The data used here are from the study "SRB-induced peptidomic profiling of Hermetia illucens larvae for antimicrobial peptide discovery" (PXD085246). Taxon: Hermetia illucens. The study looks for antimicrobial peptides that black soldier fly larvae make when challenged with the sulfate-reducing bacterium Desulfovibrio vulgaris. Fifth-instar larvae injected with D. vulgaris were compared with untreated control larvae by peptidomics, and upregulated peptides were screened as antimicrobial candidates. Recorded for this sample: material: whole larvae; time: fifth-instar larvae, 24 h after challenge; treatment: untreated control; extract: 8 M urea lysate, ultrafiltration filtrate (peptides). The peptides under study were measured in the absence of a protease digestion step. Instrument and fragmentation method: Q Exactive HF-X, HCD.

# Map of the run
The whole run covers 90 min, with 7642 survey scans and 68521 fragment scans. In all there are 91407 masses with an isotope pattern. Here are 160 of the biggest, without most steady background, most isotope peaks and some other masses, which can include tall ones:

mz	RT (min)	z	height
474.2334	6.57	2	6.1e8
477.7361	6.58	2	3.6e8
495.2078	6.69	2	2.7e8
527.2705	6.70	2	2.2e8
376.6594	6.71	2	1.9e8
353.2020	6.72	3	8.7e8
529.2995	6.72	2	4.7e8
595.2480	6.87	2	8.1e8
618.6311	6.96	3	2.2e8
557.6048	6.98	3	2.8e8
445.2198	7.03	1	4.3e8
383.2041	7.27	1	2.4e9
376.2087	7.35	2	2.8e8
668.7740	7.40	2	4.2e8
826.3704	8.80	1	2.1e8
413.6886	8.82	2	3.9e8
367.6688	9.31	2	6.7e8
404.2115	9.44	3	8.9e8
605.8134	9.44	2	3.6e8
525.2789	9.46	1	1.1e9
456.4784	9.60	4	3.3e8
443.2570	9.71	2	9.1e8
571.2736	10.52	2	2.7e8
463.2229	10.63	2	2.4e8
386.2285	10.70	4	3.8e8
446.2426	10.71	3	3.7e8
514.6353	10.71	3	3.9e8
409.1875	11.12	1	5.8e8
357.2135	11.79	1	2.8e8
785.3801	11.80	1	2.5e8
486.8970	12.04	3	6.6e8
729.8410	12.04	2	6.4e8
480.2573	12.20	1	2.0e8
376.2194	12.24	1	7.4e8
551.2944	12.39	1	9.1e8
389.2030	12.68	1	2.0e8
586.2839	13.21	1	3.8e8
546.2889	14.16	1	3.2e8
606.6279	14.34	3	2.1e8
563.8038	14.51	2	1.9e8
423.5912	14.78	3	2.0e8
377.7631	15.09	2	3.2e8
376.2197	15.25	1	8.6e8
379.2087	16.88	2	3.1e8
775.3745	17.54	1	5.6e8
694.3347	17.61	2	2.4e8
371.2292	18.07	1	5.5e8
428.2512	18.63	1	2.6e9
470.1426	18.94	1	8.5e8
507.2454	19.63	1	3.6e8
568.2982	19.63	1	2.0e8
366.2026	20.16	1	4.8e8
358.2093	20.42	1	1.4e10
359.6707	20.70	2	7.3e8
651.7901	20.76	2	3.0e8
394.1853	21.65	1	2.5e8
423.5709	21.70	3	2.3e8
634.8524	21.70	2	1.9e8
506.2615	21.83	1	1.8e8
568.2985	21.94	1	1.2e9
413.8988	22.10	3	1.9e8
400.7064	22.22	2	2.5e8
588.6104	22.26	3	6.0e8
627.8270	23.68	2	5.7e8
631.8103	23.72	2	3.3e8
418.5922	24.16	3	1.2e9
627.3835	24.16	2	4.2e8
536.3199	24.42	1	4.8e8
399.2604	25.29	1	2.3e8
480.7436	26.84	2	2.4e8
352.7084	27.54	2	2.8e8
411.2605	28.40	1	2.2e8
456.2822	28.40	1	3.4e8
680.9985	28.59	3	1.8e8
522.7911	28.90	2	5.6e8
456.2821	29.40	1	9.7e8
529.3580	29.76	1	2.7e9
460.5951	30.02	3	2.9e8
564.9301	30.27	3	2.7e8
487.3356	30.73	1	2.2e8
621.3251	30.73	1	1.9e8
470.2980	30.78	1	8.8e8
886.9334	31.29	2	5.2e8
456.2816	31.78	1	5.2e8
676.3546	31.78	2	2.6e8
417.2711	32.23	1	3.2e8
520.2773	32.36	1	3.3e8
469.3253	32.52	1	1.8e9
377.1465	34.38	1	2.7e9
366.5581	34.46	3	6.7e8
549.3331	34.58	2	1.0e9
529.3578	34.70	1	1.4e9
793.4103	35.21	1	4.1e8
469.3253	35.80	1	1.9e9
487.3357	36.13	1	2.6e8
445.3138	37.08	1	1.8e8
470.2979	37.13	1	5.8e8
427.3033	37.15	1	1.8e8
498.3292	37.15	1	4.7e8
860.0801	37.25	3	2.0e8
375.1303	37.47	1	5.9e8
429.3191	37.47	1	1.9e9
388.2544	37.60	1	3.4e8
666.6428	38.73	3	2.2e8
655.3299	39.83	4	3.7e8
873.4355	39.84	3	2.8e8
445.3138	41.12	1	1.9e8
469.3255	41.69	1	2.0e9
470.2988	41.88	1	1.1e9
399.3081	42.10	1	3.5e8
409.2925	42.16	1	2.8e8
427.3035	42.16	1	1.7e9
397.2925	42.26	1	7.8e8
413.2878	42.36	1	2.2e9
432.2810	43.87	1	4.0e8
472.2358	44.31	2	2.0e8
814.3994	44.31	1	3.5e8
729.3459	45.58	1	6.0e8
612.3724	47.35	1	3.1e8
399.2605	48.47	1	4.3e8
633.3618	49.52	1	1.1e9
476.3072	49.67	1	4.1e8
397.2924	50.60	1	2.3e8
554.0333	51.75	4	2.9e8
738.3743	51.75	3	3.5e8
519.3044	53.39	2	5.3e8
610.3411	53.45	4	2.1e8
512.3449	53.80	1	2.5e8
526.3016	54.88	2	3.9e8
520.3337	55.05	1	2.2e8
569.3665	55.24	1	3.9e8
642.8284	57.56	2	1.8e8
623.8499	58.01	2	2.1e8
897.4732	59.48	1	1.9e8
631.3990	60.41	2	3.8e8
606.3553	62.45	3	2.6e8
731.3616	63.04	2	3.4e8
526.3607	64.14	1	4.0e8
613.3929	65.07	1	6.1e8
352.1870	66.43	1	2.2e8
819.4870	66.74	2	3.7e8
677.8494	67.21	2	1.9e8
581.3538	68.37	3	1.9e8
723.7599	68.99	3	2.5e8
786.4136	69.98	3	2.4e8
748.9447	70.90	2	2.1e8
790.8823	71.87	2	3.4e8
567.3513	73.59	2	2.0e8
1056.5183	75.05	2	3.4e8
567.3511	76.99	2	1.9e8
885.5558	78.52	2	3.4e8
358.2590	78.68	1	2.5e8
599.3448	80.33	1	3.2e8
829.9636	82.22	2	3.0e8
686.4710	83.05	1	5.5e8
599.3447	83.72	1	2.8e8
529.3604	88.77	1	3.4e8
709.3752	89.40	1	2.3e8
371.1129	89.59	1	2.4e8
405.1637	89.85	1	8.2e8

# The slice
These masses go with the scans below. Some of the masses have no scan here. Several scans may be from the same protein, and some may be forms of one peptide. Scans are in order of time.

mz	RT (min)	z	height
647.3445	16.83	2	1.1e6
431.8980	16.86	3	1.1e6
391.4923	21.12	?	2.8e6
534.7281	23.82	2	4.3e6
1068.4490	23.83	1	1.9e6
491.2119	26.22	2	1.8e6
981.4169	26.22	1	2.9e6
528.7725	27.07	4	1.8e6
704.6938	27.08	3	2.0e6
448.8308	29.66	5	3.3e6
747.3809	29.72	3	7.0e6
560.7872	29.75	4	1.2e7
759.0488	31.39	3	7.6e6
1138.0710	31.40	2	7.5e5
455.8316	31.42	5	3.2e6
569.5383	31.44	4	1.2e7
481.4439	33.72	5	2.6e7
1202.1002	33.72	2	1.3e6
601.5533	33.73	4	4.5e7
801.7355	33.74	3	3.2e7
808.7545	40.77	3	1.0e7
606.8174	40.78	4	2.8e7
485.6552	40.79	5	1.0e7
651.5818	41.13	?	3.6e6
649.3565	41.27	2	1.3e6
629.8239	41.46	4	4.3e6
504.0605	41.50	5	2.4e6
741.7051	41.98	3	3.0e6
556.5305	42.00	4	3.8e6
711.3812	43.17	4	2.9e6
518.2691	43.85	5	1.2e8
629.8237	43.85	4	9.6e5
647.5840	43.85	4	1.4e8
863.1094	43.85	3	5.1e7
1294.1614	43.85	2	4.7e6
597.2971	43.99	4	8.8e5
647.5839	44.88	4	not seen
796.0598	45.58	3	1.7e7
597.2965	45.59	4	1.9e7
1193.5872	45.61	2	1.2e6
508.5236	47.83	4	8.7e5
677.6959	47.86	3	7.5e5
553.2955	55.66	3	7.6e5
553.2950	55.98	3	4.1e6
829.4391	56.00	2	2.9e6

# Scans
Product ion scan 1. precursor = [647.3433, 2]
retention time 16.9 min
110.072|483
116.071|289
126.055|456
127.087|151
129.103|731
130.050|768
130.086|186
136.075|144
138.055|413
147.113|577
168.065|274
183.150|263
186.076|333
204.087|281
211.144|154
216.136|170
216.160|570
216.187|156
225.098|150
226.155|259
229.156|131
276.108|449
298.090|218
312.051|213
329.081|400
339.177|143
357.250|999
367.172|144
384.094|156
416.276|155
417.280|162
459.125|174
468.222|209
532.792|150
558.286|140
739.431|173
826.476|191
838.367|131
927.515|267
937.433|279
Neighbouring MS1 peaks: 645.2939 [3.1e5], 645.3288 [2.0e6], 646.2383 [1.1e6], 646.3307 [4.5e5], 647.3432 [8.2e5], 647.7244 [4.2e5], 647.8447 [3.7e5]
Interpretation: AASHTSPEGVPIK, probability 99%
Interpreted peaks: 357.250 y3; 129.103 y1-18; 147.113 y1; 110.072 immonium H; 937.433 b10; 927.515 y9; 468.222 b5; 826.476 y8; 130.086 y1-17; 739.431 y7; 532.792 y10(2+); 367.172 b4; 339.177 a4; 838.367 b9

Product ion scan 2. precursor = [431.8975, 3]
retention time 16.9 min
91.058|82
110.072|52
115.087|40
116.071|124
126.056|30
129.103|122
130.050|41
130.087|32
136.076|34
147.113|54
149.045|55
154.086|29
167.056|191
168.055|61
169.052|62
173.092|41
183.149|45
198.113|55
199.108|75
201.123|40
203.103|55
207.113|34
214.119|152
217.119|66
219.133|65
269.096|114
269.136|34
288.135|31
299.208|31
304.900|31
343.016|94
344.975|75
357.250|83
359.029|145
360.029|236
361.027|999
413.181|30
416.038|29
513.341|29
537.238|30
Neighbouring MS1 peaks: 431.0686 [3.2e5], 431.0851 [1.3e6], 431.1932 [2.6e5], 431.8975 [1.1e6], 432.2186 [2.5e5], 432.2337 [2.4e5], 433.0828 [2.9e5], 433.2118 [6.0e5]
Interpretation: AASHTSPEGVPIK, probability 90%
Interpreted peaks: 129.103 y1-18; 357.250 y3; 147.113 y1; 110.072 immonium H; 115.087 a2; 130.087 y1-17; 537.238 b6-18; 513.341 y5

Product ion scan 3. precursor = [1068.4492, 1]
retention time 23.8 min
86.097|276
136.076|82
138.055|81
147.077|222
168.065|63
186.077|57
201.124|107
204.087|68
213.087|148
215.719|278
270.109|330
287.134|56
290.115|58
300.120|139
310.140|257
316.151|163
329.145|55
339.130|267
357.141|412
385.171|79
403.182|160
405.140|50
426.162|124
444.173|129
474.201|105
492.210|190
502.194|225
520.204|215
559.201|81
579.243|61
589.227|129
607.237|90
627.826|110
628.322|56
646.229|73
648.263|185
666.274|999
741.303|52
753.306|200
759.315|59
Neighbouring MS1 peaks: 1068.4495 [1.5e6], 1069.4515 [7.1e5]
Interpretation: SDISPDGSYQ, probability 90%
Interpreted peaks: 666.274 y6; 357.141 SPDG internal; 270.109 PDG internal; 86.097 immonium L/I; 310.140 y2; 147.077 y1; 520.204 PDGSY internal; 753.306 y7; 648.263 y6-18; 316.151 b3; 403.182 b4; 213.087 PD internal; 300.120 SPD internal; 201.124 IS internal; 136.076 immonium Y; 759.315 b8; 741.303 b8-18

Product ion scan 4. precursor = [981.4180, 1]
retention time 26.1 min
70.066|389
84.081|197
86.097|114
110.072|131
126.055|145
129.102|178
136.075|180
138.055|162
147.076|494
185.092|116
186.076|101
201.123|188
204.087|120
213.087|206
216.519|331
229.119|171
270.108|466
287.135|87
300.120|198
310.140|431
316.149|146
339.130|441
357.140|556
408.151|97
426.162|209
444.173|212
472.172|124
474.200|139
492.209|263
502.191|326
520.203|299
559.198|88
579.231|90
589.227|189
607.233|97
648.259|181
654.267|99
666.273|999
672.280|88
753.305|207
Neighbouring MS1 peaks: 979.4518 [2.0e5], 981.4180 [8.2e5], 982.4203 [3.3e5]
Relative to scan 3, this peptide measures about 87.03 Da lighter. Recurring here: that scan's y1, y2, y6 and y7. Shifted by that mass: that scan's b3 to 229.119 (b2 here), b4 to 316.149 (b3 here), b8 to 672.280 (b7 here).
Interpretation: DISPDGSYQ, probability 90%
Interpreted peaks: 666.273 y6; 357.140 SPDG internal; 147.076 y1; 270.108 PDG internal; 310.140 y2; 70.066 immonium P; 520.203 PDGSY internal; 753.305 y7; 300.120 SPD internal; 201.123 a2; 648.259 y6-18; 136.075 immonium Y; 229.119 b2; 316.149 b3; 86.097 immonium L/I; 654.267 b7-18; 672.280 b7

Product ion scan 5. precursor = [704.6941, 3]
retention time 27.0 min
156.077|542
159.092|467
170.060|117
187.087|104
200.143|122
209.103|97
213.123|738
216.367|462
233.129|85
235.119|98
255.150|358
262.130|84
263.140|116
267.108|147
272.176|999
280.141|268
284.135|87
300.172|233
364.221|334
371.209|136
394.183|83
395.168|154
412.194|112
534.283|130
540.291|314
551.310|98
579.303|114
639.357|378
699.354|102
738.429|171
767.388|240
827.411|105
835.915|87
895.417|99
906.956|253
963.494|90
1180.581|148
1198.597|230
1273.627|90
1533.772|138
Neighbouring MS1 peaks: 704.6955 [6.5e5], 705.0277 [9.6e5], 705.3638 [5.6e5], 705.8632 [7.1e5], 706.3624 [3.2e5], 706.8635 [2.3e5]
Interpretation: WIAAHPYKDEYVVKQQH, probability 99%
Interpreted peaks: 272.176 a2; 156.077 y1; 159.092 immonium W; 639.357 y5; 540.291 y4; 280.141 AAH internal; 906.956 y15(2+); 767.388 y12(2+); 300.172 b2; 738.429 y6; 395.168 y3-17; 267.108 y2-17; 1533.772 y12; 371.209 b3; 263.140 YV internal; 579.303 b5; 412.194 y3; 827.411 y13-17(2+); 551.310 a5; 235.119 HP internal; 209.103 AH internal; 963.494 y16(2+); 284.135 y2; 835.915 y13(2+); 394.183 y3-18

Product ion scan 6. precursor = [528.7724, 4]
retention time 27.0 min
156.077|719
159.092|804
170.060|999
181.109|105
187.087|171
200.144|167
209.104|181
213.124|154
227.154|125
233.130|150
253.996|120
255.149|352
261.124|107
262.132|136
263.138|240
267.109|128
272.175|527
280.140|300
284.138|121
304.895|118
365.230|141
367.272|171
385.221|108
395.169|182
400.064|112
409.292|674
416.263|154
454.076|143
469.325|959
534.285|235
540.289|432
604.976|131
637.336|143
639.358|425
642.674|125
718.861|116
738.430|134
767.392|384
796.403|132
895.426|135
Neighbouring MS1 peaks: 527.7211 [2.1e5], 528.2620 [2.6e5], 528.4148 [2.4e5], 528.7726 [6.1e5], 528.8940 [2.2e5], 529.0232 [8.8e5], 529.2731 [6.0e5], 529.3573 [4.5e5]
Same neutral mass as scan 5, at another charge and at about the same time. Shared peaks include that scan's y1, y2, y4, y5, y6 and y12(2+).
Interpretation: WIAAHPYKDEYVVKQQH, probability 99%
Interpreted peaks: 159.092 immonium W; 156.077 y1; 272.175 a2; 540.289 y4; 639.358 y5; 767.392 y12(2+); 280.140 AAH internal; 263.138 YV internal; 395.169 y3-17; 209.104 AH internal; 233.130 PY-28 internal; 637.336 y10(2+); 262.132 y4-17(2+); 738.430 y6; 604.976 y15(3+); 267.109 y2-17; 642.674 y16(3+); 284.138 y2; 718.861 y11(2+); 385.221 KQQ internal; 261.124 PY internal; 181.109 AH-28 internal

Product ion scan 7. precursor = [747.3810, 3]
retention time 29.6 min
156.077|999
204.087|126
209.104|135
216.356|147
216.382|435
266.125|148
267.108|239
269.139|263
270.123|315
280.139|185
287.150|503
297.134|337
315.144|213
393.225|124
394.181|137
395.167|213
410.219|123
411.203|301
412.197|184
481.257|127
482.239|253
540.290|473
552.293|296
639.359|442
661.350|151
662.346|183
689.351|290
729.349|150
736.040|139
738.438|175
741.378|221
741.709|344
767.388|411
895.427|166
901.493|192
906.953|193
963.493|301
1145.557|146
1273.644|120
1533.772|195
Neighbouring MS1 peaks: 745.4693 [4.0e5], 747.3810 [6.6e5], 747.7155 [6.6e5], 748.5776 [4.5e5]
Against scan 6, the neutral mass is about 128.06 Da heavier. Shared peaks include scan 6's y1, y4, y5, y6 and y12(2+). Shifted by that mass: that scan's y2 to 412.197 (y3 here).
Interpretation: QWIAAHPYKDEYVVKQQH, probability 99%
Interpreted peaks: 156.077 y1; 287.150 a2; 540.290 y4; 639.359 y5; 767.388 y12(2+); 741.709 precursor-17(3+); 297.134 b2-18; 411.203 b3-17; 963.493 y16(2+); 552.293 b5-18; 689.351 b6-18; 482.239 b4-17; 267.108 y2-17; 741.378 precursor-18(3+); 395.167 y3-17; 315.144 b2; 1533.772 y12; 906.953 y15(2+); 901.493 y7; 280.139 AAH internal; 412.197 y3; 738.438 y6; 266.125 y2-18; 1145.557 y9; 394.181 y3-18; 209.104 AH internal; 481.257 b4-18; 393.225 IAAH internal; 410.219 b3-18; 1273.644 y10

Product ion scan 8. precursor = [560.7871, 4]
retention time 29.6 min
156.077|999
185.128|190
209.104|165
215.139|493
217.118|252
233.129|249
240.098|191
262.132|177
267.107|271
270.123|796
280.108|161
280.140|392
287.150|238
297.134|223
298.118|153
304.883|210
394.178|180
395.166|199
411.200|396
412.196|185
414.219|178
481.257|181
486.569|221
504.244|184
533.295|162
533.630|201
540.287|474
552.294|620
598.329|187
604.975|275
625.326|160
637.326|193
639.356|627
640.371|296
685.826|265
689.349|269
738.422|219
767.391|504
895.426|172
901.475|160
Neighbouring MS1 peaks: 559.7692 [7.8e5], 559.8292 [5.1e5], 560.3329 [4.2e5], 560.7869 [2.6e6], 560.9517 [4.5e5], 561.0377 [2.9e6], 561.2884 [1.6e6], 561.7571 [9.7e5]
Same neutral mass as scan 7, in a different charge state and at about the same time. Shared peaks include that scan's y1, y3, y4, y5, y6, y7 and y12(2+).
Interpretation: QWIAAHPYKDEYVVKQQH, probability 99%
Interpreted peaks: 156.077 y1; 639.356 y5; 552.294 b5-18; 767.391 y12(2+); 540.287 y4; 411.200 b3-17; 280.140 AAH internal; 604.975 y15(3+); 267.107 y2-17; 689.349 b6-18; 287.150 a2; 297.134 b2-18; 738.422 y6; 395.166 y3-17; 637.326 y10(2+); 185.128 IA internal; 412.196 y3; 504.244 PYKD internal; 481.257 b4-18; 262.132 y4-17(2+); 209.104 AH internal; 901.475 y7; 298.118 b2-17

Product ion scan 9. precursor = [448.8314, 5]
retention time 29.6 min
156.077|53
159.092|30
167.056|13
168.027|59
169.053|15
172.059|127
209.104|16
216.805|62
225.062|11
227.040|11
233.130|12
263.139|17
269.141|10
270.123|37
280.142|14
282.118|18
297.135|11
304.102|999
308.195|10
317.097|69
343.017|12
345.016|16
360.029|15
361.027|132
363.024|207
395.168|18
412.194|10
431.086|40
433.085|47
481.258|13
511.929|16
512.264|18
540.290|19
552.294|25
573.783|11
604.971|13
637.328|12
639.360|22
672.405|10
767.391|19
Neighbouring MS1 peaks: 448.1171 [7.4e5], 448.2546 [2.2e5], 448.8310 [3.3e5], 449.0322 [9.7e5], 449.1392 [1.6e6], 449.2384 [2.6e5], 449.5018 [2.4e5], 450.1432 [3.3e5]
The same neutral mass as scan 7, at another charge and at about the same time. Shared peaks include scan 7's y1, y3, y4, y5 and y12(2+).
Interpretation: QWIAAHPYKDEYVVKQQH, probability 90%
Interpreted peaks: 156.077 y1; 159.092 immonium W; 552.294 b5-18; 639.360 y5; 540.290 y4; 767.391 y12(2+); 395.168 y3-17; 512.264 y12(3+) M+1; 511.929 y12(3+); 481.258 b4-18; 604.971 y15(3+); 637.328 y10(2+); 297.135 b2-18; 412.194 y3

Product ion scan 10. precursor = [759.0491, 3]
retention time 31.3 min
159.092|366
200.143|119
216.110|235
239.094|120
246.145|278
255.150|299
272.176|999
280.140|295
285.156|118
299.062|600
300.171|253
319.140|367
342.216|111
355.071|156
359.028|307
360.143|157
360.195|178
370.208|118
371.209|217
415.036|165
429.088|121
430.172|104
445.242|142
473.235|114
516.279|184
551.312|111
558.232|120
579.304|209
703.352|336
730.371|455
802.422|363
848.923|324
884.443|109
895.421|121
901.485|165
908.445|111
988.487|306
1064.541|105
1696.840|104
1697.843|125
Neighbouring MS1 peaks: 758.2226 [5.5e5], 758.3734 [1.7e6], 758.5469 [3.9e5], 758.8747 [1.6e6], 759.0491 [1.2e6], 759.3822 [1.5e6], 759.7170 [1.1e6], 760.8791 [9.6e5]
Relative to scan 6, the neutral mass is about 163.06 Da heavier. Moved by the same mass, divided by the ion's charge: scan 6's y1 to 319.140 (y2 here), y4 to 703.352 (y5 here), y5 to 802.422 (y6 here), y6 to 901.485 (y7 here), y12(2+) to 848.923 (y13(2+) here).
Interpretation: WIAAHPYKDEYVVKQQHY, probability 90%
Interpreted peaks: 272.176 a2; 319.140 y2; 159.092 immonium W; 802.422 y6; 703.352 y5; 848.923 y13(2+); 988.487 y16(2+); 280.140 AAH internal; 300.171 b2; 371.209 b3; 579.304 b5; 901.485 y7; 1697.843 y13 M+1; 558.232 y4-17; 551.312 a5; 908.445 y14-18(2+); 1696.840 y13; 430.172 y3-17

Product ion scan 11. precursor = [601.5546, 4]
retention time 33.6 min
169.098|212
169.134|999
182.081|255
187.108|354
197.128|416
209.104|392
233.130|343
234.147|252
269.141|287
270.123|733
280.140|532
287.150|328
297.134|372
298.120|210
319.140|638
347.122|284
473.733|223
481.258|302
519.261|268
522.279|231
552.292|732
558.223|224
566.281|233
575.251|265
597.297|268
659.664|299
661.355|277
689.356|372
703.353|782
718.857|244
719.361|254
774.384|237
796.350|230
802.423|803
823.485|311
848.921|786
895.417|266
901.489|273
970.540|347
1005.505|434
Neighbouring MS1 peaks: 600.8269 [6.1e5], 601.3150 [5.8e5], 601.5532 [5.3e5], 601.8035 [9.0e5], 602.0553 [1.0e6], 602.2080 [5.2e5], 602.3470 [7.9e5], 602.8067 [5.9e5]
Compared with scan 10, the neutral mass is about 128.06 Da heavier. The peaks in common include that scan's y2, y5, y6, y7 and y13(2+).
Interpretation: QWIAAHPYKDEYVVKQQHY, probability 99%
Interpreted peaks: 802.423 y6; 848.921 y13(2+); 703.353 y5; 552.292 b5-18; 319.140 y2; 280.140 AAH internal; 209.104 AH internal; 297.134 b2-18; 689.356 b6-18; 287.150 a2; 481.258 b4-18; 901.489 y7; 597.297 y9(2+); 575.251 y4; 182.081 y1; 719.361 y11(2+) M+1; 718.857 y11(2+); 566.281 y13(3+); 522.279 KQQH internal; 796.350 PYKDEY internal; 558.223 y4-17; 298.120 b2-17

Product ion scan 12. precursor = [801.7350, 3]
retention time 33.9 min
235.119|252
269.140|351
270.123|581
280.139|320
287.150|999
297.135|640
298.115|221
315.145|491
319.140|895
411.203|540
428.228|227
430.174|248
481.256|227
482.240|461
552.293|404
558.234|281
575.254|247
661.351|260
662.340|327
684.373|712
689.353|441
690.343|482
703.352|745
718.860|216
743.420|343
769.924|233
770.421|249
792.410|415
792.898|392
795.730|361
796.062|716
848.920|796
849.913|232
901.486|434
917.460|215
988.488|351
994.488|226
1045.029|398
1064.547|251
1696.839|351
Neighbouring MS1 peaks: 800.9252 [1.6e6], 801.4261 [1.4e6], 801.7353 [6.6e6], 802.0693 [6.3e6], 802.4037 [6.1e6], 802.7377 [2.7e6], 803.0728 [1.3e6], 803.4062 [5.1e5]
Same neutral mass as scan 11, in a different charge state and at about the same time. The peaks in common include scan 11's y2, y4, y5, y7, y11(2+) and y13(2+).
Interpretation: QWIAAHPYKDEYVVKQQHY, probability 99%
Interpreted peaks: 287.150 a2; 319.140 y2; 848.920 y13(2+); 703.352 y5; 796.062 precursor-17(3+); 297.135 b2-18; 411.203 b3-17; 315.145 b2; 690.343 b6-17; 482.240 b4-17; 689.353 b6-18; 901.486 y7; 552.293 b5-18; 1045.029 y17(2+); 795.730 precursor-18(3+); 988.488 y16(2+); 1696.839 y13; 280.139 AAH internal; 558.234 y4-17; 235.119 HP internal; 1064.547 y8; 430.174 y3-17; 575.254 y4; 481.256 b4-18; 428.228 b3; 298.115 b2-17; 718.860 y11(2+); 917.460 y14(2+)

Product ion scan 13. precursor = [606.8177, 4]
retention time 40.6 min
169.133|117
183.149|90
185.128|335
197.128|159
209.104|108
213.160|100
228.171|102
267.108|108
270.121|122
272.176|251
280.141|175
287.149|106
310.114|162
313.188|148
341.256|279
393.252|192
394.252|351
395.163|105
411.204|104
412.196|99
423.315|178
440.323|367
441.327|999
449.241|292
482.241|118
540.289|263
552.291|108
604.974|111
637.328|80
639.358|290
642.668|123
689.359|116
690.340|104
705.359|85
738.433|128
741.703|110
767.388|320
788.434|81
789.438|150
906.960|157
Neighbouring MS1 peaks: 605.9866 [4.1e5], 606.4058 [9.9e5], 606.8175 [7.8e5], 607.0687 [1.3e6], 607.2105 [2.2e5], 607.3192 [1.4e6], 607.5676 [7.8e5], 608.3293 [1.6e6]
Against scan 7, the neutral mass is about 184.12 Da heavier. Recurring here: scan 7's y3, y4, y5, y6, y12(2+) and y15(2+).
Interpretation: ALQWIAAHPYKDEYVVKQQH, probability 99%
Interpreted peaks: 185.128 b2; 767.388 y12(2+); 639.358 y5; 540.289 y4; 280.141 AAH internal; 906.960 y15(2+); 313.188 b3; 738.433 y6; 642.668 y16(3+); 482.241 b4-17; 689.359 b12-17(2+); 604.974 y15(3+); 267.108 y2-17; 395.163 y3-17; 412.196 y3; 637.328 y10(2+)

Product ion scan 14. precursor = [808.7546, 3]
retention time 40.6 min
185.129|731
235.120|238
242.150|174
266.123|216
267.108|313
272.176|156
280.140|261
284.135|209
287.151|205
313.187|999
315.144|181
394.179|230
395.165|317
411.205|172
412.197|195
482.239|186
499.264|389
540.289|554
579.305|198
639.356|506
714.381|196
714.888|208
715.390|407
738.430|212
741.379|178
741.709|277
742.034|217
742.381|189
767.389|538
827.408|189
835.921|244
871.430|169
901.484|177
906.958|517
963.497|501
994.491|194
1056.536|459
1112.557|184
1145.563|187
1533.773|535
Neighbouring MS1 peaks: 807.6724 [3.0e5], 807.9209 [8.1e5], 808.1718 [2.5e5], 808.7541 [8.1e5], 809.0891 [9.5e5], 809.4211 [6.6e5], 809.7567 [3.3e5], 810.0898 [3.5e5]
Same neutral mass as scan 13, at another charge and at about the same time. Recurring here: that scan's b2, b3, y3, y4, y5, y6, y12(2+) and y15(2+).
Interpretation: ALQWIAAHPYKDEYVVKQQH, probability 99%
Interpreted peaks: 313.187 b3; 185.129 b2; 540.289 y4; 767.389 y12(2+); 1533.773 y12; 906.958 y15(2+); 639.356 y5; 963.497 y16(2+); 1056.536 y17(2+); 499.264 b4; 395.165 y3-17; 267.108 y2-17; 280.140 AAH internal; 835.921 y13(2+); 235.120 HP internal; 266.123 y2-18; 738.430 y6; 284.135 y2; 287.151 QW-28 internal; 412.197 y3; 827.408 y13-17(2+); 1145.563 y9; 482.239 b4-17; 315.144 QW internal; 901.484 y7; 242.150 LQ internal; 871.430 y14(2+)

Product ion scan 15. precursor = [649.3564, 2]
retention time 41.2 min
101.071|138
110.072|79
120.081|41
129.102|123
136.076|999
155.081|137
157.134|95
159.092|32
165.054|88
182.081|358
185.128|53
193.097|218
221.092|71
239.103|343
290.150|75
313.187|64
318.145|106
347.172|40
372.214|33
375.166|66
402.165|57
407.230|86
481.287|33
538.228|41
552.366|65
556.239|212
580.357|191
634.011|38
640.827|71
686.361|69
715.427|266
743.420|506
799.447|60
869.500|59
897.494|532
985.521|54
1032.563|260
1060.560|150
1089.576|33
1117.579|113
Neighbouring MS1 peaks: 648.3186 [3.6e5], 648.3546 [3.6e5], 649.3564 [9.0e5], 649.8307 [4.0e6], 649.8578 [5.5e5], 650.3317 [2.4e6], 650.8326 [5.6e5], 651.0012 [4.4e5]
Relative to scan 14, this peptide measures about 1126.54 Da lighter. Shared peaks include that scan's b2 and b3. Shifted by that mass: that scan's y12 to 407.230 (y3 here).
Interpretation: ALQWIAAHPYK, probability 99%
Interpreted peaks: 136.076 immonium Y; 101.071 immonium Q; 129.102 y1-18; 157.134 a2; 407.230 y3; 110.072 immonium H; 686.361 y6; 313.187 b3; 799.447 y7; 985.521 y8; 185.128 b2; 159.092 immonium W

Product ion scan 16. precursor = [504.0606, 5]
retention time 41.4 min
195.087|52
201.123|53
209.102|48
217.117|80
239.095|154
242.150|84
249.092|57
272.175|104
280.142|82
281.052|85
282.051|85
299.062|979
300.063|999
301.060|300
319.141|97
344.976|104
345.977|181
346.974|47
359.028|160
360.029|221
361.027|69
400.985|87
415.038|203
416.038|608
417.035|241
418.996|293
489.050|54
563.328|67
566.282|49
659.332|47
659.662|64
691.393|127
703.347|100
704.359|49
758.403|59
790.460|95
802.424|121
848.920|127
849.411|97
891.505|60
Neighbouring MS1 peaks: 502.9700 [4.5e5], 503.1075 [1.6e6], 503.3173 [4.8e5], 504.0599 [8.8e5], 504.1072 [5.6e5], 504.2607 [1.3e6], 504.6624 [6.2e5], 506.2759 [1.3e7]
Against scan 11, the neutral mass is about 113.08 Da heavier. Recurring here: scan 11's y2, y5, y6, y13(2+) and y13(3+).
Interpretation: LQWIAAHPYKDEYVVKQQHY, probability 90%
Interpreted peaks: 848.920 y13(2+); 802.424 y6; 703.347 y5; 849.411 b14-17(2+); 319.141 y2; 242.150 b2; 659.662 y16(3+) M+1; 566.282 y13(3+); 659.332 y16(3+)

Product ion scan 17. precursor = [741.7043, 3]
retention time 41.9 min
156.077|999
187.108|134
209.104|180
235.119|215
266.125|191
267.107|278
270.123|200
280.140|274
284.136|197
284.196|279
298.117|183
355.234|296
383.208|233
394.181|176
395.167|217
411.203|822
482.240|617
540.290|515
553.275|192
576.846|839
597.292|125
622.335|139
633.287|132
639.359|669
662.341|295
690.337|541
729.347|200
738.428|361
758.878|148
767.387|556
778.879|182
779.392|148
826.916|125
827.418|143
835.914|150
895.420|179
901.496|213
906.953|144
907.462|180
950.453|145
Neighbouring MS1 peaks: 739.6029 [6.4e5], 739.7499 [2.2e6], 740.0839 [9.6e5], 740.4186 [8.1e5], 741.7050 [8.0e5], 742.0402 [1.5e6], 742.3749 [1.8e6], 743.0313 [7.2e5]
Compared with scan 8, the neutral mass is about 17.03 Da lighter. Recurring here: scan 8's y1, y4, y5, y6, y7 and y12(2+).
Interpretation: [-17.0265]-QWIAAHPYKDEYVVKQQH, probability 99%
Interpreted peaks: 156.077 y1; 411.203 b3; 639.359 y5; 482.240 b4; 767.387 y12(2+); 690.337 b6; 540.290 y4; 738.428 y6; 662.341 a6; 267.107 y2-17; 280.140 AAH internal; 383.208 a3; 395.167 y3-17; 235.119 HP internal; 901.496 y7; 270.123 a2; 284.136 y2; 553.275 b5; 266.125 y2-18; 298.117 b2; 209.104 AH internal; 907.462 y15(2+) M+1; 394.181 b3-17; 835.914 y13(2+); 758.878 y12-17(2+); 950.453 b8; 906.953 y15(2+); 827.418 y13-18(2+) M+1; 622.335 y5-17; 633.287 PYKDE internal; 826.916 y13-18(2+); 597.292 b10(2+)

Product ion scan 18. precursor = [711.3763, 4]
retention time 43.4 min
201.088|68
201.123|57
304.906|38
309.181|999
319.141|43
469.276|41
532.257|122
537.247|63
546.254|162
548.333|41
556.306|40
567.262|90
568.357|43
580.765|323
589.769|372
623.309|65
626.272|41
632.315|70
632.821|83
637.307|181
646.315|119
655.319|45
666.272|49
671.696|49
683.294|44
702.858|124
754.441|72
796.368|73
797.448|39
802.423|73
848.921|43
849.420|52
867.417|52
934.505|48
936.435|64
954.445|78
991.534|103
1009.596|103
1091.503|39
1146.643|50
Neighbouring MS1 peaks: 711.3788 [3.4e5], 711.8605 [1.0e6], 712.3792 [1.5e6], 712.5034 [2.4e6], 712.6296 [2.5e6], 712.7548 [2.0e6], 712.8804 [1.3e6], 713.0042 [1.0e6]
Relative to scan 16, the neutral mass is about 326.21 Da heavier. Shared peaks include scan 16's y2, y6 and y13(2+). Moved by the same mass: scan 16's b2 to 568.357 (b5 here).
Interpretation: VRALQWIAAHPYKDEYVVKQQHY, probability 90%
Interpreted peaks: 1009.596 b9; 802.423 y6; 754.441 b6; 849.420 y13(2+) M+1; 568.357 b5; 319.141 y2; 848.921 y13(2+)
Likely interfering peptide: SASWGHGIASHSLI, charge 2, m/z 711.86; its peaks: 469.276 y4; 556.306 y5; 626.272 b6; 683.294 b7; 797.448 y8; 867.417 b9; 954.445 b10; 991.534 y10; 1091.503 b11

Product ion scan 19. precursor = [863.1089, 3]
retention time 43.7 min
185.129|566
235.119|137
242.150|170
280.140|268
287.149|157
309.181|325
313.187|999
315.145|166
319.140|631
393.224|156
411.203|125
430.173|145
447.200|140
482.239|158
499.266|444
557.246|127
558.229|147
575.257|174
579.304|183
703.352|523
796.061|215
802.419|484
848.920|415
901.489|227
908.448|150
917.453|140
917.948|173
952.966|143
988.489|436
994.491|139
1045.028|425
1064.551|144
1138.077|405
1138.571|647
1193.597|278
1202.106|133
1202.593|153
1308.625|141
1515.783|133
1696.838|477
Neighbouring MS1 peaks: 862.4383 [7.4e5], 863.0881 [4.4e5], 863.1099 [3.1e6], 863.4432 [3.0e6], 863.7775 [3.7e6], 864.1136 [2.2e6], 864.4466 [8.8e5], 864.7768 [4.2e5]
Against scan 16, the neutral mass is about 71.04 Da heavier. Recurring here: that scan's y2, y5, y6 and y13(2+). Moved by the same mass: scan 16's b2 to 313.187 (b3 here).
Interpretation: ALQWIAAHPYKDEYVVKQQHY, probability 99%
Interpreted peaks: 313.187 b3; 1138.571 y18(2+) M+1; 319.140 y2; 185.129 b2; 703.352 y5; 802.419 y6; 1696.838 y13; 499.266 b4; 988.489 y16(2+); 1045.028 y17(2+); 848.920 y13(2+); 1138.077 y18(2+); 1193.597 y9; 280.140 AAH internal; 901.489 y7; 575.257 y4; 917.948 y14(2+) M+1; 242.150 LQ internal; 315.145 QW internal; 482.239 b4-17; 287.149 QW-28 internal; 393.224 IAAH internal; 908.448 y14-18(2+); 558.229 y4-17; 430.173 y3-17; 1064.551 y8; 952.966 y15(2+); 1308.625 y10; 917.453 y14(2+); 447.200 y3; 235.119 HP internal; 1202.106 y19(2+); 557.246 y4-18

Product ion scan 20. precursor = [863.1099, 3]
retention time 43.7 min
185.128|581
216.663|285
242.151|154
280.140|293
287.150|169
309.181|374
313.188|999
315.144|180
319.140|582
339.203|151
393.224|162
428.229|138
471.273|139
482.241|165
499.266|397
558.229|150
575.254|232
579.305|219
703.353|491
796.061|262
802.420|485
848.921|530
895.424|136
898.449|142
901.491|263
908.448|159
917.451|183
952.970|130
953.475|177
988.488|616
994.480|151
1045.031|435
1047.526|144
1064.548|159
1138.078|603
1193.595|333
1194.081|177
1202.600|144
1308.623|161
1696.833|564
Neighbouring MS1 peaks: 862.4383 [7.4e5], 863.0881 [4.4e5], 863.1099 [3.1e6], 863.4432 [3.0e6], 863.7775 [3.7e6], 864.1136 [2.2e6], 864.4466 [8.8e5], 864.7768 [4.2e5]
The same precursor as scan 19 and at about the same time. Recurring here: scan 19's y10, y13, y13(2+), y14(2+), y15(2+), y16(2+), y17(2+) and y18(2+).
Interpretation: ALQWIAAHPYKDEYVVKQQHY, probability 99%
Interpreted peaks: 313.188 b3; 988.488 y16(2+); 1138.078 y18(2+); 319.140 y2; 185.128 b2; 1696.833 y13; 848.921 y13(2+); 703.353 y5; 802.420 y6; 1045.031 y17(2+); 499.266 b4; 1193.595 y9; 280.140 AAH internal; 901.491 y7; 575.254 y4; 917.451 y14(2+); 315.144 QW internal; 953.475 y15(2+) M+1; 287.150 QW-28 internal; 482.241 b4-17; 393.224 IAAH internal; 1308.623 y10; 908.448 y14-18(2+); 1064.548 y8; 242.151 LQ internal; 558.229 y4-17; 1047.526 y8-17; 471.273 a4; 428.229 LQW internal; 952.970 y15(2+)

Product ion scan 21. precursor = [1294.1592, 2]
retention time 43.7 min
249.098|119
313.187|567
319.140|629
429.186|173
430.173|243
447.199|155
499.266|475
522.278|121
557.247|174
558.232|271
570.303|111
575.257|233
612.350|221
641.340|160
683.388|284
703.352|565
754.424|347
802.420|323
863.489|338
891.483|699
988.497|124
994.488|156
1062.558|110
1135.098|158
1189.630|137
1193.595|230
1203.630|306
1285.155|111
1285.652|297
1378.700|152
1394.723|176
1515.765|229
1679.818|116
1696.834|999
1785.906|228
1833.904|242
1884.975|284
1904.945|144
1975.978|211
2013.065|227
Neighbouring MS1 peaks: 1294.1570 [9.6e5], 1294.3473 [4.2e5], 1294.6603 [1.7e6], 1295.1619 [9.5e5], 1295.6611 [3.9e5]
Same neutral mass as scan 19, in a different charge state and at about the same time. The peaks in common include that scan's y2, y3, y4, y5, y6, y9, y13 and y16(2+).
Interpretation: ALQWIAAHPYKDEYVVKQQHY, probability 99%
Interpreted peaks: 1696.834 y13; 891.483 b8; 319.140 y2; 313.187 b3; 703.352 y5; 499.266 b4; 754.424 b7; 863.489 a8; 802.420 y6; 1203.630 b20(2+); 1285.652 precursor-17(2+); 1884.975 b16; 683.388 b6; 558.232 y4-17; 430.173 y3-17; 1833.904 y14; 575.257 y4; 1193.595 y9; 1785.906 b15; 2013.065 b17; 612.350 b5; 1975.978 y16; 1394.723 b12; 557.247 y4-18; 429.186 y3-18; 1135.098 b19(2+); 447.199 y3; 1904.945 y15; 988.497 y16(2+); 522.278 KQQH internal; 1679.818 y13-17; 1285.155 precursor-18(2+); 1062.558 b18-17(2+)

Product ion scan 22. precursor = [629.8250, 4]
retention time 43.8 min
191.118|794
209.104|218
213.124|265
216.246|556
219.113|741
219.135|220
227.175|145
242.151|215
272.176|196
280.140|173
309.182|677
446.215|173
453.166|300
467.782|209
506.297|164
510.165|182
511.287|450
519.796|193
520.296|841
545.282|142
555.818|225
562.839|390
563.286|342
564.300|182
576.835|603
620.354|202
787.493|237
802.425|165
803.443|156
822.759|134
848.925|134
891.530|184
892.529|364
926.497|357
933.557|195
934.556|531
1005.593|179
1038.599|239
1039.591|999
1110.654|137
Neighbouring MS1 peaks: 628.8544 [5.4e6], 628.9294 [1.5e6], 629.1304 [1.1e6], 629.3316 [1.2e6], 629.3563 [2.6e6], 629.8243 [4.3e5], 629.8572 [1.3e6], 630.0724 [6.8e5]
Same neutral mass as scan 16, at another charge, but 2 min later. The peaks in common include scan 16's b2, y6 and y13(2+).
Interpretation: LQWIAAHPYKDEYVVKQQHY, probability 60% / none of these, probability 40%
Interpreted peaks: 242.151 b2; 802.425 y6; 848.925 y13(2+)

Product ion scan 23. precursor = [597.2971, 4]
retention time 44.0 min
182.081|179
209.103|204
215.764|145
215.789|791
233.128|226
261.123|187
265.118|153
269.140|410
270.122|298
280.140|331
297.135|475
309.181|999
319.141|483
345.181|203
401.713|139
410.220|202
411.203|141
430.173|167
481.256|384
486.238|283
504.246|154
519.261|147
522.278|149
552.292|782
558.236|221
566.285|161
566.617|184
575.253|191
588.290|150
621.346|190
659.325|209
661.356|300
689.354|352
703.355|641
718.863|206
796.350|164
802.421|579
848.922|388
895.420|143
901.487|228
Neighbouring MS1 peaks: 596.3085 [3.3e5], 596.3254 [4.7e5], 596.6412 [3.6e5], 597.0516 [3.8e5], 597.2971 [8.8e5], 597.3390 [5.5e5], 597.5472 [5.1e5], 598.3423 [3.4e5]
Relative to scan 12, the neutral mass is about 17.02 Da lighter. Shared peaks include scan 12's y2, y4, y5, y7, y11(2+) and y13(2+). Shifted by that mass: that scan's b3 to 411.203.
Interpretation: [-17.0265]-QWIAAHPYKDEYVVKQQHY, probability 99%
Interpreted peaks: 703.355 y5; 802.421 y6; 319.141 y2; 848.922 y13(2+); 280.140 AAH internal; 270.122 a2; 901.487 y7; 558.236 y4-17; 659.325 y16(3+); 718.863 y11(2+); 575.253 y4; 566.617 y13(3+) M+1; 182.081 y1; 430.173 y3-17; 796.350 PYKDEY internal; 566.285 y13(3+); 504.246 PYKD internal; 588.290 b10-18(2+); 522.278 KQQH internal; 411.203 b3; 401.713 y6(2+)

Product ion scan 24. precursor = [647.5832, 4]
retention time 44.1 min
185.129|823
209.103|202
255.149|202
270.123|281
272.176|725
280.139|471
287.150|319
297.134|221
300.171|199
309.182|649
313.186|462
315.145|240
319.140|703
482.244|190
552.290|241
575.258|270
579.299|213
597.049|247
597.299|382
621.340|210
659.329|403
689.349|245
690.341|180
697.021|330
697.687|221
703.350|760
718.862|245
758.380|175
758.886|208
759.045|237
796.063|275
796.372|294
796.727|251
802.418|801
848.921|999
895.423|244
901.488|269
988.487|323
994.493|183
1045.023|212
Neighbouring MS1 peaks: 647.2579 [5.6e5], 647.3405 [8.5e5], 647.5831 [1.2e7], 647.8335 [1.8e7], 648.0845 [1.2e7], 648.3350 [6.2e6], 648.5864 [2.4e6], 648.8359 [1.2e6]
Same neutral mass as scan 21, at another charge and at about the same time. Recurring here: scan 21's b3, y2, y4, y5, y6 and y16(2+).
Interpretation: ALQWIAAHPYKDEYVVKQQHY, probability 99%
Interpreted peaks: 848.921 y13(2+); 185.129 b2; 802.418 y6; 703.350 y5; 272.176 WI-28 internal; 319.140 y2; 280.139 AAH internal; 313.186 b3; 659.329 y16(3+); 597.299 y9(2+); 697.021 y17(3+); 988.487 y16(2+); 287.150 QW-28 internal; 575.258 y4; 901.488 y7; 718.862 y11(2+); 689.349 b12-17(2+); 315.145 QW internal; 759.045 y18(3+); 1045.023 y17(2+); 209.103 AH internal; 300.171 WI internal; 482.244 b4-17

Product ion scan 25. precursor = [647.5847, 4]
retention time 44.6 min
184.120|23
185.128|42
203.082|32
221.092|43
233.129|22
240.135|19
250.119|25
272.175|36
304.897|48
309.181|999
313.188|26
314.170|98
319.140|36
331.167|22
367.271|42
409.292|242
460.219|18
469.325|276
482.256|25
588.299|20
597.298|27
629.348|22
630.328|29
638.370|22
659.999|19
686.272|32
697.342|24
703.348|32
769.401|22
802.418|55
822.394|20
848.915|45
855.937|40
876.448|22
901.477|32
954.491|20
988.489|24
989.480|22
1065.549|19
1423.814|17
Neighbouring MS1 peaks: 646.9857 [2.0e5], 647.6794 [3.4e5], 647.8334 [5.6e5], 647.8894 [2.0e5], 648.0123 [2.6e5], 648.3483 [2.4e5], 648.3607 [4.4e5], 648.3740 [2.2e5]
Same neutral mass as scan 20, in a different charge state. Shared peaks include scan 20's b2, b3, y2, y5, y6, y7, y13(2+) and y16(2+).
Interpretation: ALQWIAAHPYKDEYVVKQQHY, probability 90%
Interpreted peaks: 802.418 y6; 848.915 y13(2+); 185.128 b2; 319.140 y2; 703.348 y5; 901.477 y7; 597.298 y9(2+); 313.188 b3; 988.489 y16(2+); 588.299 y9-18(2+)

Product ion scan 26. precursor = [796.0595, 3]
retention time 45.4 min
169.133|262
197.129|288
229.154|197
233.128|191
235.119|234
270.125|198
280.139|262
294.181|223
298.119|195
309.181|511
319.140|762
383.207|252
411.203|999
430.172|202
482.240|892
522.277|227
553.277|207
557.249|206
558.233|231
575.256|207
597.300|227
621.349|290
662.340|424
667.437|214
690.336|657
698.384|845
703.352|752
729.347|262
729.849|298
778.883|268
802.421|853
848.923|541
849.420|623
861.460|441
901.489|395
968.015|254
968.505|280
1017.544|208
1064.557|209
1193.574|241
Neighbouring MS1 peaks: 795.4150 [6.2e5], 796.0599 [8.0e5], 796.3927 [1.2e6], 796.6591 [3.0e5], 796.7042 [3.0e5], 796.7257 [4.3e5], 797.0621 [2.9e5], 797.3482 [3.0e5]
Same neutral mass as scan 23, at another charge. Recurring here: that scan's b3, y2, y4, y5, y6, y7 and y13(2+).
Interpretation: [-17.0265]-QWIAAHPYKDEYVVKQQHY, probability 99%
Interpreted peaks: 411.203 b3; 482.240 b4; 802.421 y6; 319.140 y2; 703.352 y5; 690.336 b6; 849.420 y13(2+) M+1; 848.923 y13(2+); 662.340 a6; 901.489 y7; 280.139 AAH internal; 383.207 a3; 1193.574 b10; 235.119 HP internal; 558.233 y4-17; 522.277 KQQH internal; 1064.557 y8; 553.277 b5; 575.256 y4; 557.249 y4-18; 430.172 y3-17; 270.125 a2; 298.119 b2

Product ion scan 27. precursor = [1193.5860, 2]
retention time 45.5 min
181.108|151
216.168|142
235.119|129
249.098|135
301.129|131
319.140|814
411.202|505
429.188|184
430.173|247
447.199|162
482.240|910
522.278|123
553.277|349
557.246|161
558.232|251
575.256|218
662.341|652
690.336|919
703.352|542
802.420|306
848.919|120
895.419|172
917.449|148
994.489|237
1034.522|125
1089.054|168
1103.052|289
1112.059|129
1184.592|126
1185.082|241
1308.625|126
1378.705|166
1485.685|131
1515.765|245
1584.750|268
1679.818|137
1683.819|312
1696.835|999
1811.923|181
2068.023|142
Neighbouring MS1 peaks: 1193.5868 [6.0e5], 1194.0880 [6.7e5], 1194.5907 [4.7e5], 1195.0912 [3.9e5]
Same neutral mass as scan 26, in a different charge state and at about the same time. Recurring here: scan 26's b4, b5, b6, y2, y4, y5, y6 and y13(2+).
Interpretation: [-17.0265]-QWIAAHPYKDEYVVKQQHY, probability 99%
Interpreted peaks: 1696.835 y13; 690.336 b6; 482.240 b4; 319.140 y2; 662.341 a6; 703.352 y5; 411.202 b3; 553.277 b5; 1683.819 b14; 802.420 y6; 1103.052 b18(2+); 1584.750 b13; 558.232 y4-17; 430.173 y3-17; 1185.082 precursor-17(2+); 575.256 y4; 429.188 y3-18; 1811.923 b15; 447.199 y3; 557.246 y4-18; 917.449 y14(2+); 2068.023 b17; 1679.818 y13-17; 301.129 y2-18; 1485.685 b12; 235.119 HP internal; 1308.625 y10; 1034.522 b17(2+); 522.278 KQQH internal; 848.919 y13(2+)

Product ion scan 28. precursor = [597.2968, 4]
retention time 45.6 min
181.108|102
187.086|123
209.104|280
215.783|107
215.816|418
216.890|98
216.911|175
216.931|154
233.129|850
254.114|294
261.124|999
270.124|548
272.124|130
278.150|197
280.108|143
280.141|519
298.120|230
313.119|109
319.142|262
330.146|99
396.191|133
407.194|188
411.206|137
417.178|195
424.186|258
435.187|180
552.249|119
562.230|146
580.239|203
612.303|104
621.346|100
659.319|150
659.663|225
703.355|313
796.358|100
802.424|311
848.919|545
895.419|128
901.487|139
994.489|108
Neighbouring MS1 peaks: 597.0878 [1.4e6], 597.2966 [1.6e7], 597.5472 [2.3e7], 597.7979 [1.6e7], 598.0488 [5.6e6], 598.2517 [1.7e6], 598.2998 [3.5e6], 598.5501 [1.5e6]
Same neutral mass as scan 27, in a different charge state and at about the same time. Shared peaks include scan 27's b3, y2, y5, y6 and y13(2+).
Interpretation: [-17.0265]-QWIAAHPYKDEYVVKQQHY, probability 90%
Interpreted peaks: 270.124 a2; 848.919 y13(2+); 280.141 AAH internal; 703.355 y5; 802.424 y6; 319.142 y2; 298.120 b2; 407.194 YKD internal; 280.108 b2-18; 901.487 y7; 411.206 b3; 796.358 PYKDEY internal

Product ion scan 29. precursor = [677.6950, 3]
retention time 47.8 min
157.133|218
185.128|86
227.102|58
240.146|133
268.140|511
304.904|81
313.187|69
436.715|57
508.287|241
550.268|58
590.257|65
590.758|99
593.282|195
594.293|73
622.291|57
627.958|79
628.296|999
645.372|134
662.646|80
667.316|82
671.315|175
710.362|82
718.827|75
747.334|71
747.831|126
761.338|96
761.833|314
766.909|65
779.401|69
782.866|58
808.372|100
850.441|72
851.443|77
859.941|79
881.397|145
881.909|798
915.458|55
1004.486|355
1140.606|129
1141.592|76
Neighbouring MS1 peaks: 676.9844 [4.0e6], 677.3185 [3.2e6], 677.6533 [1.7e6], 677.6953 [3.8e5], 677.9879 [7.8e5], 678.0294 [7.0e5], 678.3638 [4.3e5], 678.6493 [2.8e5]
Against scan 13, the neutral mass is about 393.18 Da lighter. Shared peaks include that scan's b2 and b3. Shifted by that mass, divided by the ion's charge: scan 13's y15(2+) to 710.362 (y12(2+) here).
Interpretation: ALQWIAAHPYKDEYVVK, probability 90%
Interpreted peaks: 157.133 a2; 1140.606 y9; 185.128 b2; 710.362 y12(2+); 859.941 y14(2+); 851.443 y14-17(2+); 313.187 b3; 766.909 y13(2+); 915.458 y15-17(2+)

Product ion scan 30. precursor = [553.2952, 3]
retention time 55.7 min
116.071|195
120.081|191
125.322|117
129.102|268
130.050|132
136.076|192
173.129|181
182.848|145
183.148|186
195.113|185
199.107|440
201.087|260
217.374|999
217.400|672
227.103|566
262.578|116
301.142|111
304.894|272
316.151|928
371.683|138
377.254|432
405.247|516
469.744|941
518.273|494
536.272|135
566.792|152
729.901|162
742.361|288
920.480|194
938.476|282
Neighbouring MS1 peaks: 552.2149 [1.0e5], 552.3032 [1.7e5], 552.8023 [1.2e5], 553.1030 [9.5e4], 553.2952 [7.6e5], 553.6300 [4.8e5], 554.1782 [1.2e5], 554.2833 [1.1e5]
Interpretation: HPEGAHLPVPPPIPEA, probability 90%
Interpreted peaks: 469.744 b9(2+); 316.151 y3; 405.247 PPPI internal; 518.273 b10(2+); 742.361 b7; 938.476 b9; 201.087 y2-18; 920.480 b9-18; 566.792 b11(2+); 371.683 b7(2+)

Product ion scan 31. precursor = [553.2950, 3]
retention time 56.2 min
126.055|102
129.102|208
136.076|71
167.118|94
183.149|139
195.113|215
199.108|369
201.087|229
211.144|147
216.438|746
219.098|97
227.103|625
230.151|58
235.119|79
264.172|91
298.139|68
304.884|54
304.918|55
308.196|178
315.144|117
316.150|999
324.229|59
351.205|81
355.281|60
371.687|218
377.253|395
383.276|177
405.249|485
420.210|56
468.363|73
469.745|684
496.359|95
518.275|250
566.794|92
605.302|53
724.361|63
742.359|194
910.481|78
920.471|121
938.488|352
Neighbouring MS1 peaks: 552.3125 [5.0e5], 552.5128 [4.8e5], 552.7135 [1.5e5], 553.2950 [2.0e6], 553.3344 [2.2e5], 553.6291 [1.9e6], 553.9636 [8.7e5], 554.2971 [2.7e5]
The same precursor as scan 30. The peaks in common include that scan's b7, b7(2+), b9, b9(2+), b10(2+), b11(2+) and y3.
Interpretation: HPEGAHLPVPPPIPEA, probability 99%
Interpreted peaks: 316.150 y3; 469.745 b9(2+); 227.103 PE internal; 405.249 PPPI internal; 199.108 PE-28 internal; 938.488 b9; 518.275 b10(2+); 201.087 y2-18; 371.687 b7(2+); 195.113 PP internal; 742.359 b7; 308.196 PPI internal; 211.144 LP internal; 183.149 LP-28 internal; 920.471 b9-18; 315.144 b6(2+); 219.098 y2; 167.118 PP-28 internal; 566.794 b11(2+); 235.119 b2; 298.139 y3-18; 724.361 b7-18; 420.210 b8(2+); 605.302 PEGAHL internal

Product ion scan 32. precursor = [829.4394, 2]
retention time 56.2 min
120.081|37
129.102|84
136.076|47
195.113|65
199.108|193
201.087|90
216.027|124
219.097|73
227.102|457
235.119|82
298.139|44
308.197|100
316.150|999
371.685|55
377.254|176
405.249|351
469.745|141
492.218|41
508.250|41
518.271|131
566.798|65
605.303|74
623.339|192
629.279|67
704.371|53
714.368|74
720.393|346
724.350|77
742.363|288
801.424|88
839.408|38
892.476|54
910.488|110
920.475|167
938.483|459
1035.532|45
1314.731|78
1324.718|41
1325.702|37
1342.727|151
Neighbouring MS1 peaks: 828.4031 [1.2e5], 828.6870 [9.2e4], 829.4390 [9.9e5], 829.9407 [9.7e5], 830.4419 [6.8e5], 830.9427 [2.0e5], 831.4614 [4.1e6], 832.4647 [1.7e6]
Same neutral mass as scan 30, at another charge. Recurring here: that scan's b7, b9, b9(2+), b10(2+), b11(2+) and y3.
Interpretation: HPEGAHLPVPPPIPEA, probability 99%
Interpreted peaks: 316.150 y3; 938.483 b9; 227.102 PE internal; 405.249 PPPI internal; 720.393 y7; 742.363 b7; 199.108 PE-28 internal; 623.339 y6; 920.475 b9-18; 1342.727 b13; 469.745 b9(2+); 518.271 b10(2+); 910.488 a9; 308.197 PPI internal; 201.087 y2-18; 235.119 b2; 1314.731 a13; 724.350 b7-18; 605.303 PEGAHL internal; 714.368 a7; 219.097 y2; 629.279 b6; 566.798 b11(2+); 195.113 PP internal; 1035.532 b10; 298.139 y3-18; 492.218 b5; 1324.718 b13-18; 839.408 b8

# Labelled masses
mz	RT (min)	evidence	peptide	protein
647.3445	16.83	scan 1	AASHTSPEGVPIK	Pupal cuticle protein Edg-78E (A0A7R8V1W0)
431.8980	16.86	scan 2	AASHTSPEGVPIK	Pupal cuticle protein Edg-78E (A0A7R8V1W0)
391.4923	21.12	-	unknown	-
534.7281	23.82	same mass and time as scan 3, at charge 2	SDISPDGSYQ	Pupal cuticle protein Edg-78E (A0A7R8V1W0)
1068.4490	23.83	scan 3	SDISPDGSYQ	Pupal cuticle protein Edg-78E (A0A7R8V1W0)
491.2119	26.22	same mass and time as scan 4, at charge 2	DISPDGSYQ	Pupal cuticle protein Edg-78E (A0A7R8V1W0)
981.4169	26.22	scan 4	DISPDGSYQ	Pupal cuticle protein Edg-78E (A0A7R8V1W0)
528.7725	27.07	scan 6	WIAAHPYKDEYVVKQQH	Pupal cuticle protein Edg-78E (A0A7R8V1W0)
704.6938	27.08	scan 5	WIAAHPYKDEYVVKQQH	Pupal cuticle protein Edg-78E (A0A7R8V1W0)
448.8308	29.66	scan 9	QWIAAHPYKDEYVVKQQH	Pupal cuticle protein Edg-78E (A0A7R8V1W0)
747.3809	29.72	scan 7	QWIAAHPYKDEYVVKQQH	Pupal cuticle protein Edg-78E (A0A7R8V1W0)
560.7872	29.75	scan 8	QWIAAHPYKDEYVVKQQH	Pupal cuticle protein Edg-78E (A0A7R8V1W0)
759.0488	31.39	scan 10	WIAAHPYKDEYVVKQQHY	Pupal cuticle protein Edg-78E (A0A7R8V1W0)
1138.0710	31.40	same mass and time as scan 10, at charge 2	WIAAHPYKDEYVVKQQHY	Pupal cuticle protein Edg-78E (A0A7R8V1W0)
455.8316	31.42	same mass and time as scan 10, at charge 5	WIAAHPYKDEYVVKQQHY	Pupal cuticle protein Edg-78E (A0A7R8V1W0)
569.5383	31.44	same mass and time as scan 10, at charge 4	WIAAHPYKDEYVVKQQHY	Pupal cuticle protein Edg-78E (A0A7R8V1W0)
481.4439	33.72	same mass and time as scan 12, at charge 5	QWIAAHPYKDEYVVKQQHY	Pupal cuticle protein Edg-78E (A0A7R8V1W0)
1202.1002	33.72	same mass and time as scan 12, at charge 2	QWIAAHPYKDEYVVKQQHY	Pupal cuticle protein Edg-78E (A0A7R8V1W0)
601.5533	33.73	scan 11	QWIAAHPYKDEYVVKQQHY	Pupal cuticle protein Edg-78E (A0A7R8V1W0)
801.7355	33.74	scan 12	QWIAAHPYKDEYVVKQQHY	Pupal cuticle protein Edg-78E (A0A7R8V1W0)
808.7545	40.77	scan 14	ALQWIAAHPYKDEYVVKQQH	Pupal cuticle protein Edg-78E (A0A7R8V1W0)
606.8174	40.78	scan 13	ALQWIAAHPYKDEYVVKQQH	Pupal cuticle protein Edg-78E (A0A7R8V1W0)
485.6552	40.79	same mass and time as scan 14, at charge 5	ALQWIAAHPYKDEYVVKQQH	Pupal cuticle protein Edg-78E (A0A7R8V1W0)
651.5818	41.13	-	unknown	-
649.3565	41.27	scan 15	ALQWIAAHPYK	Pupal cuticle protein Edg-78E (A0A7R8V1W0)
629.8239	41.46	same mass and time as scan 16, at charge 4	LQWIAAHPYKDEYVVKQQHY	Pupal cuticle protein Edg-78E (A0A7R8V1W0)
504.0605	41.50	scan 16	LQWIAAHPYKDEYVVKQQHY	Pupal cuticle protein Edg-78E (A0A7R8V1W0)
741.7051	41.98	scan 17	[-17.0265]-QWIAAHPYKDEYVVKQQH	Pupal cuticle protein Edg-78E (A0A7R8V1W0)
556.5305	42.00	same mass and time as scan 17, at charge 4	[-17.0265]-QWIAAHPYKDEYVVKQQH	Pupal cuticle protein Edg-78E (A0A7R8V1W0)
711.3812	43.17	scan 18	VRALQWIAAHPYKDEYVVKQQHY	Pupal cuticle protein Edg-78E (A0A7R8V1W0)
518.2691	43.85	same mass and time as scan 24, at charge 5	ALQWIAAHPYKDEYVVKQQHY	Pupal cuticle protein Edg-78E (A0A7R8V1W0)
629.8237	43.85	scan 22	LQWIAAHPYKDEYVVKQQHY (uncertain)	Pupal cuticle protein Edg-78E (A0A7R8V1W0), if the peptide is right
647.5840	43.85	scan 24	ALQWIAAHPYKDEYVVKQQHY	Pupal cuticle protein Edg-78E (A0A7R8V1W0)
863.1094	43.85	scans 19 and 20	ALQWIAAHPYKDEYVVKQQHY	Pupal cuticle protein Edg-78E (A0A7R8V1W0)
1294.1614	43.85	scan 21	ALQWIAAHPYKDEYVVKQQHY	Pupal cuticle protein Edg-78E (A0A7R8V1W0)
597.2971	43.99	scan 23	[-17.0265]-QWIAAHPYKDEYVVKQQHY	Pupal cuticle protein Edg-78E (A0A7R8V1W0)
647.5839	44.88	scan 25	ALQWIAAHPYKDEYVVKQQHY	Pupal cuticle protein Edg-78E (A0A7R8V1W0)
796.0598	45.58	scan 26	[-17.0265]-QWIAAHPYKDEYVVKQQHY	Pupal cuticle protein Edg-78E (A0A7R8V1W0)
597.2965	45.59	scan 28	[-17.0265]-QWIAAHPYKDEYVVKQQHY	Pupal cuticle protein Edg-78E (A0A7R8V1W0)
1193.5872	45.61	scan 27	[-17.0265]-QWIAAHPYKDEYVVKQQHY	Pupal cuticle protein Edg-78E (A0A7R8V1W0)
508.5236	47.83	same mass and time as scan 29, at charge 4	ALQWIAAHPYKDEYVVK	Pupal cuticle protein Edg-78E (A0A7R8V1W0)
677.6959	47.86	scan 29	ALQWIAAHPYKDEYVVK	Pupal cuticle protein Edg-78E (A0A7R8V1W0)
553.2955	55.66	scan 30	HPEGAHLPVPPPIPEA	Pupal cuticle protein Edg-78E (A0A7R8V1W0)
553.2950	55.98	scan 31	HPEGAHLPVPPPIPEA	Pupal cuticle protein Edg-78E (A0A7R8V1W0)
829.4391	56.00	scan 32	HPEGAHLPVPPPIPEA	Pupal cuticle protein Edg-78E (A0A7R8V1W0)

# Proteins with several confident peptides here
- Scans 1, 2, 3, 4, 5, 6, 7, 8, 9, 10, 11, 12, 13, 14, 15, 16, 17, 18, 19, 20, 21, 23, 24, 25, 26, 27, 28, 29, 30, 31 and 32: 14 peptides of Pupal cuticle protein Edg-78E (HERILL_LOCUS13157, A0A7R8V1W0). These scans cover residues 36-45, 69-81, 92-107 and 109-131 of its 131 residues. Scan 22 may belong here too.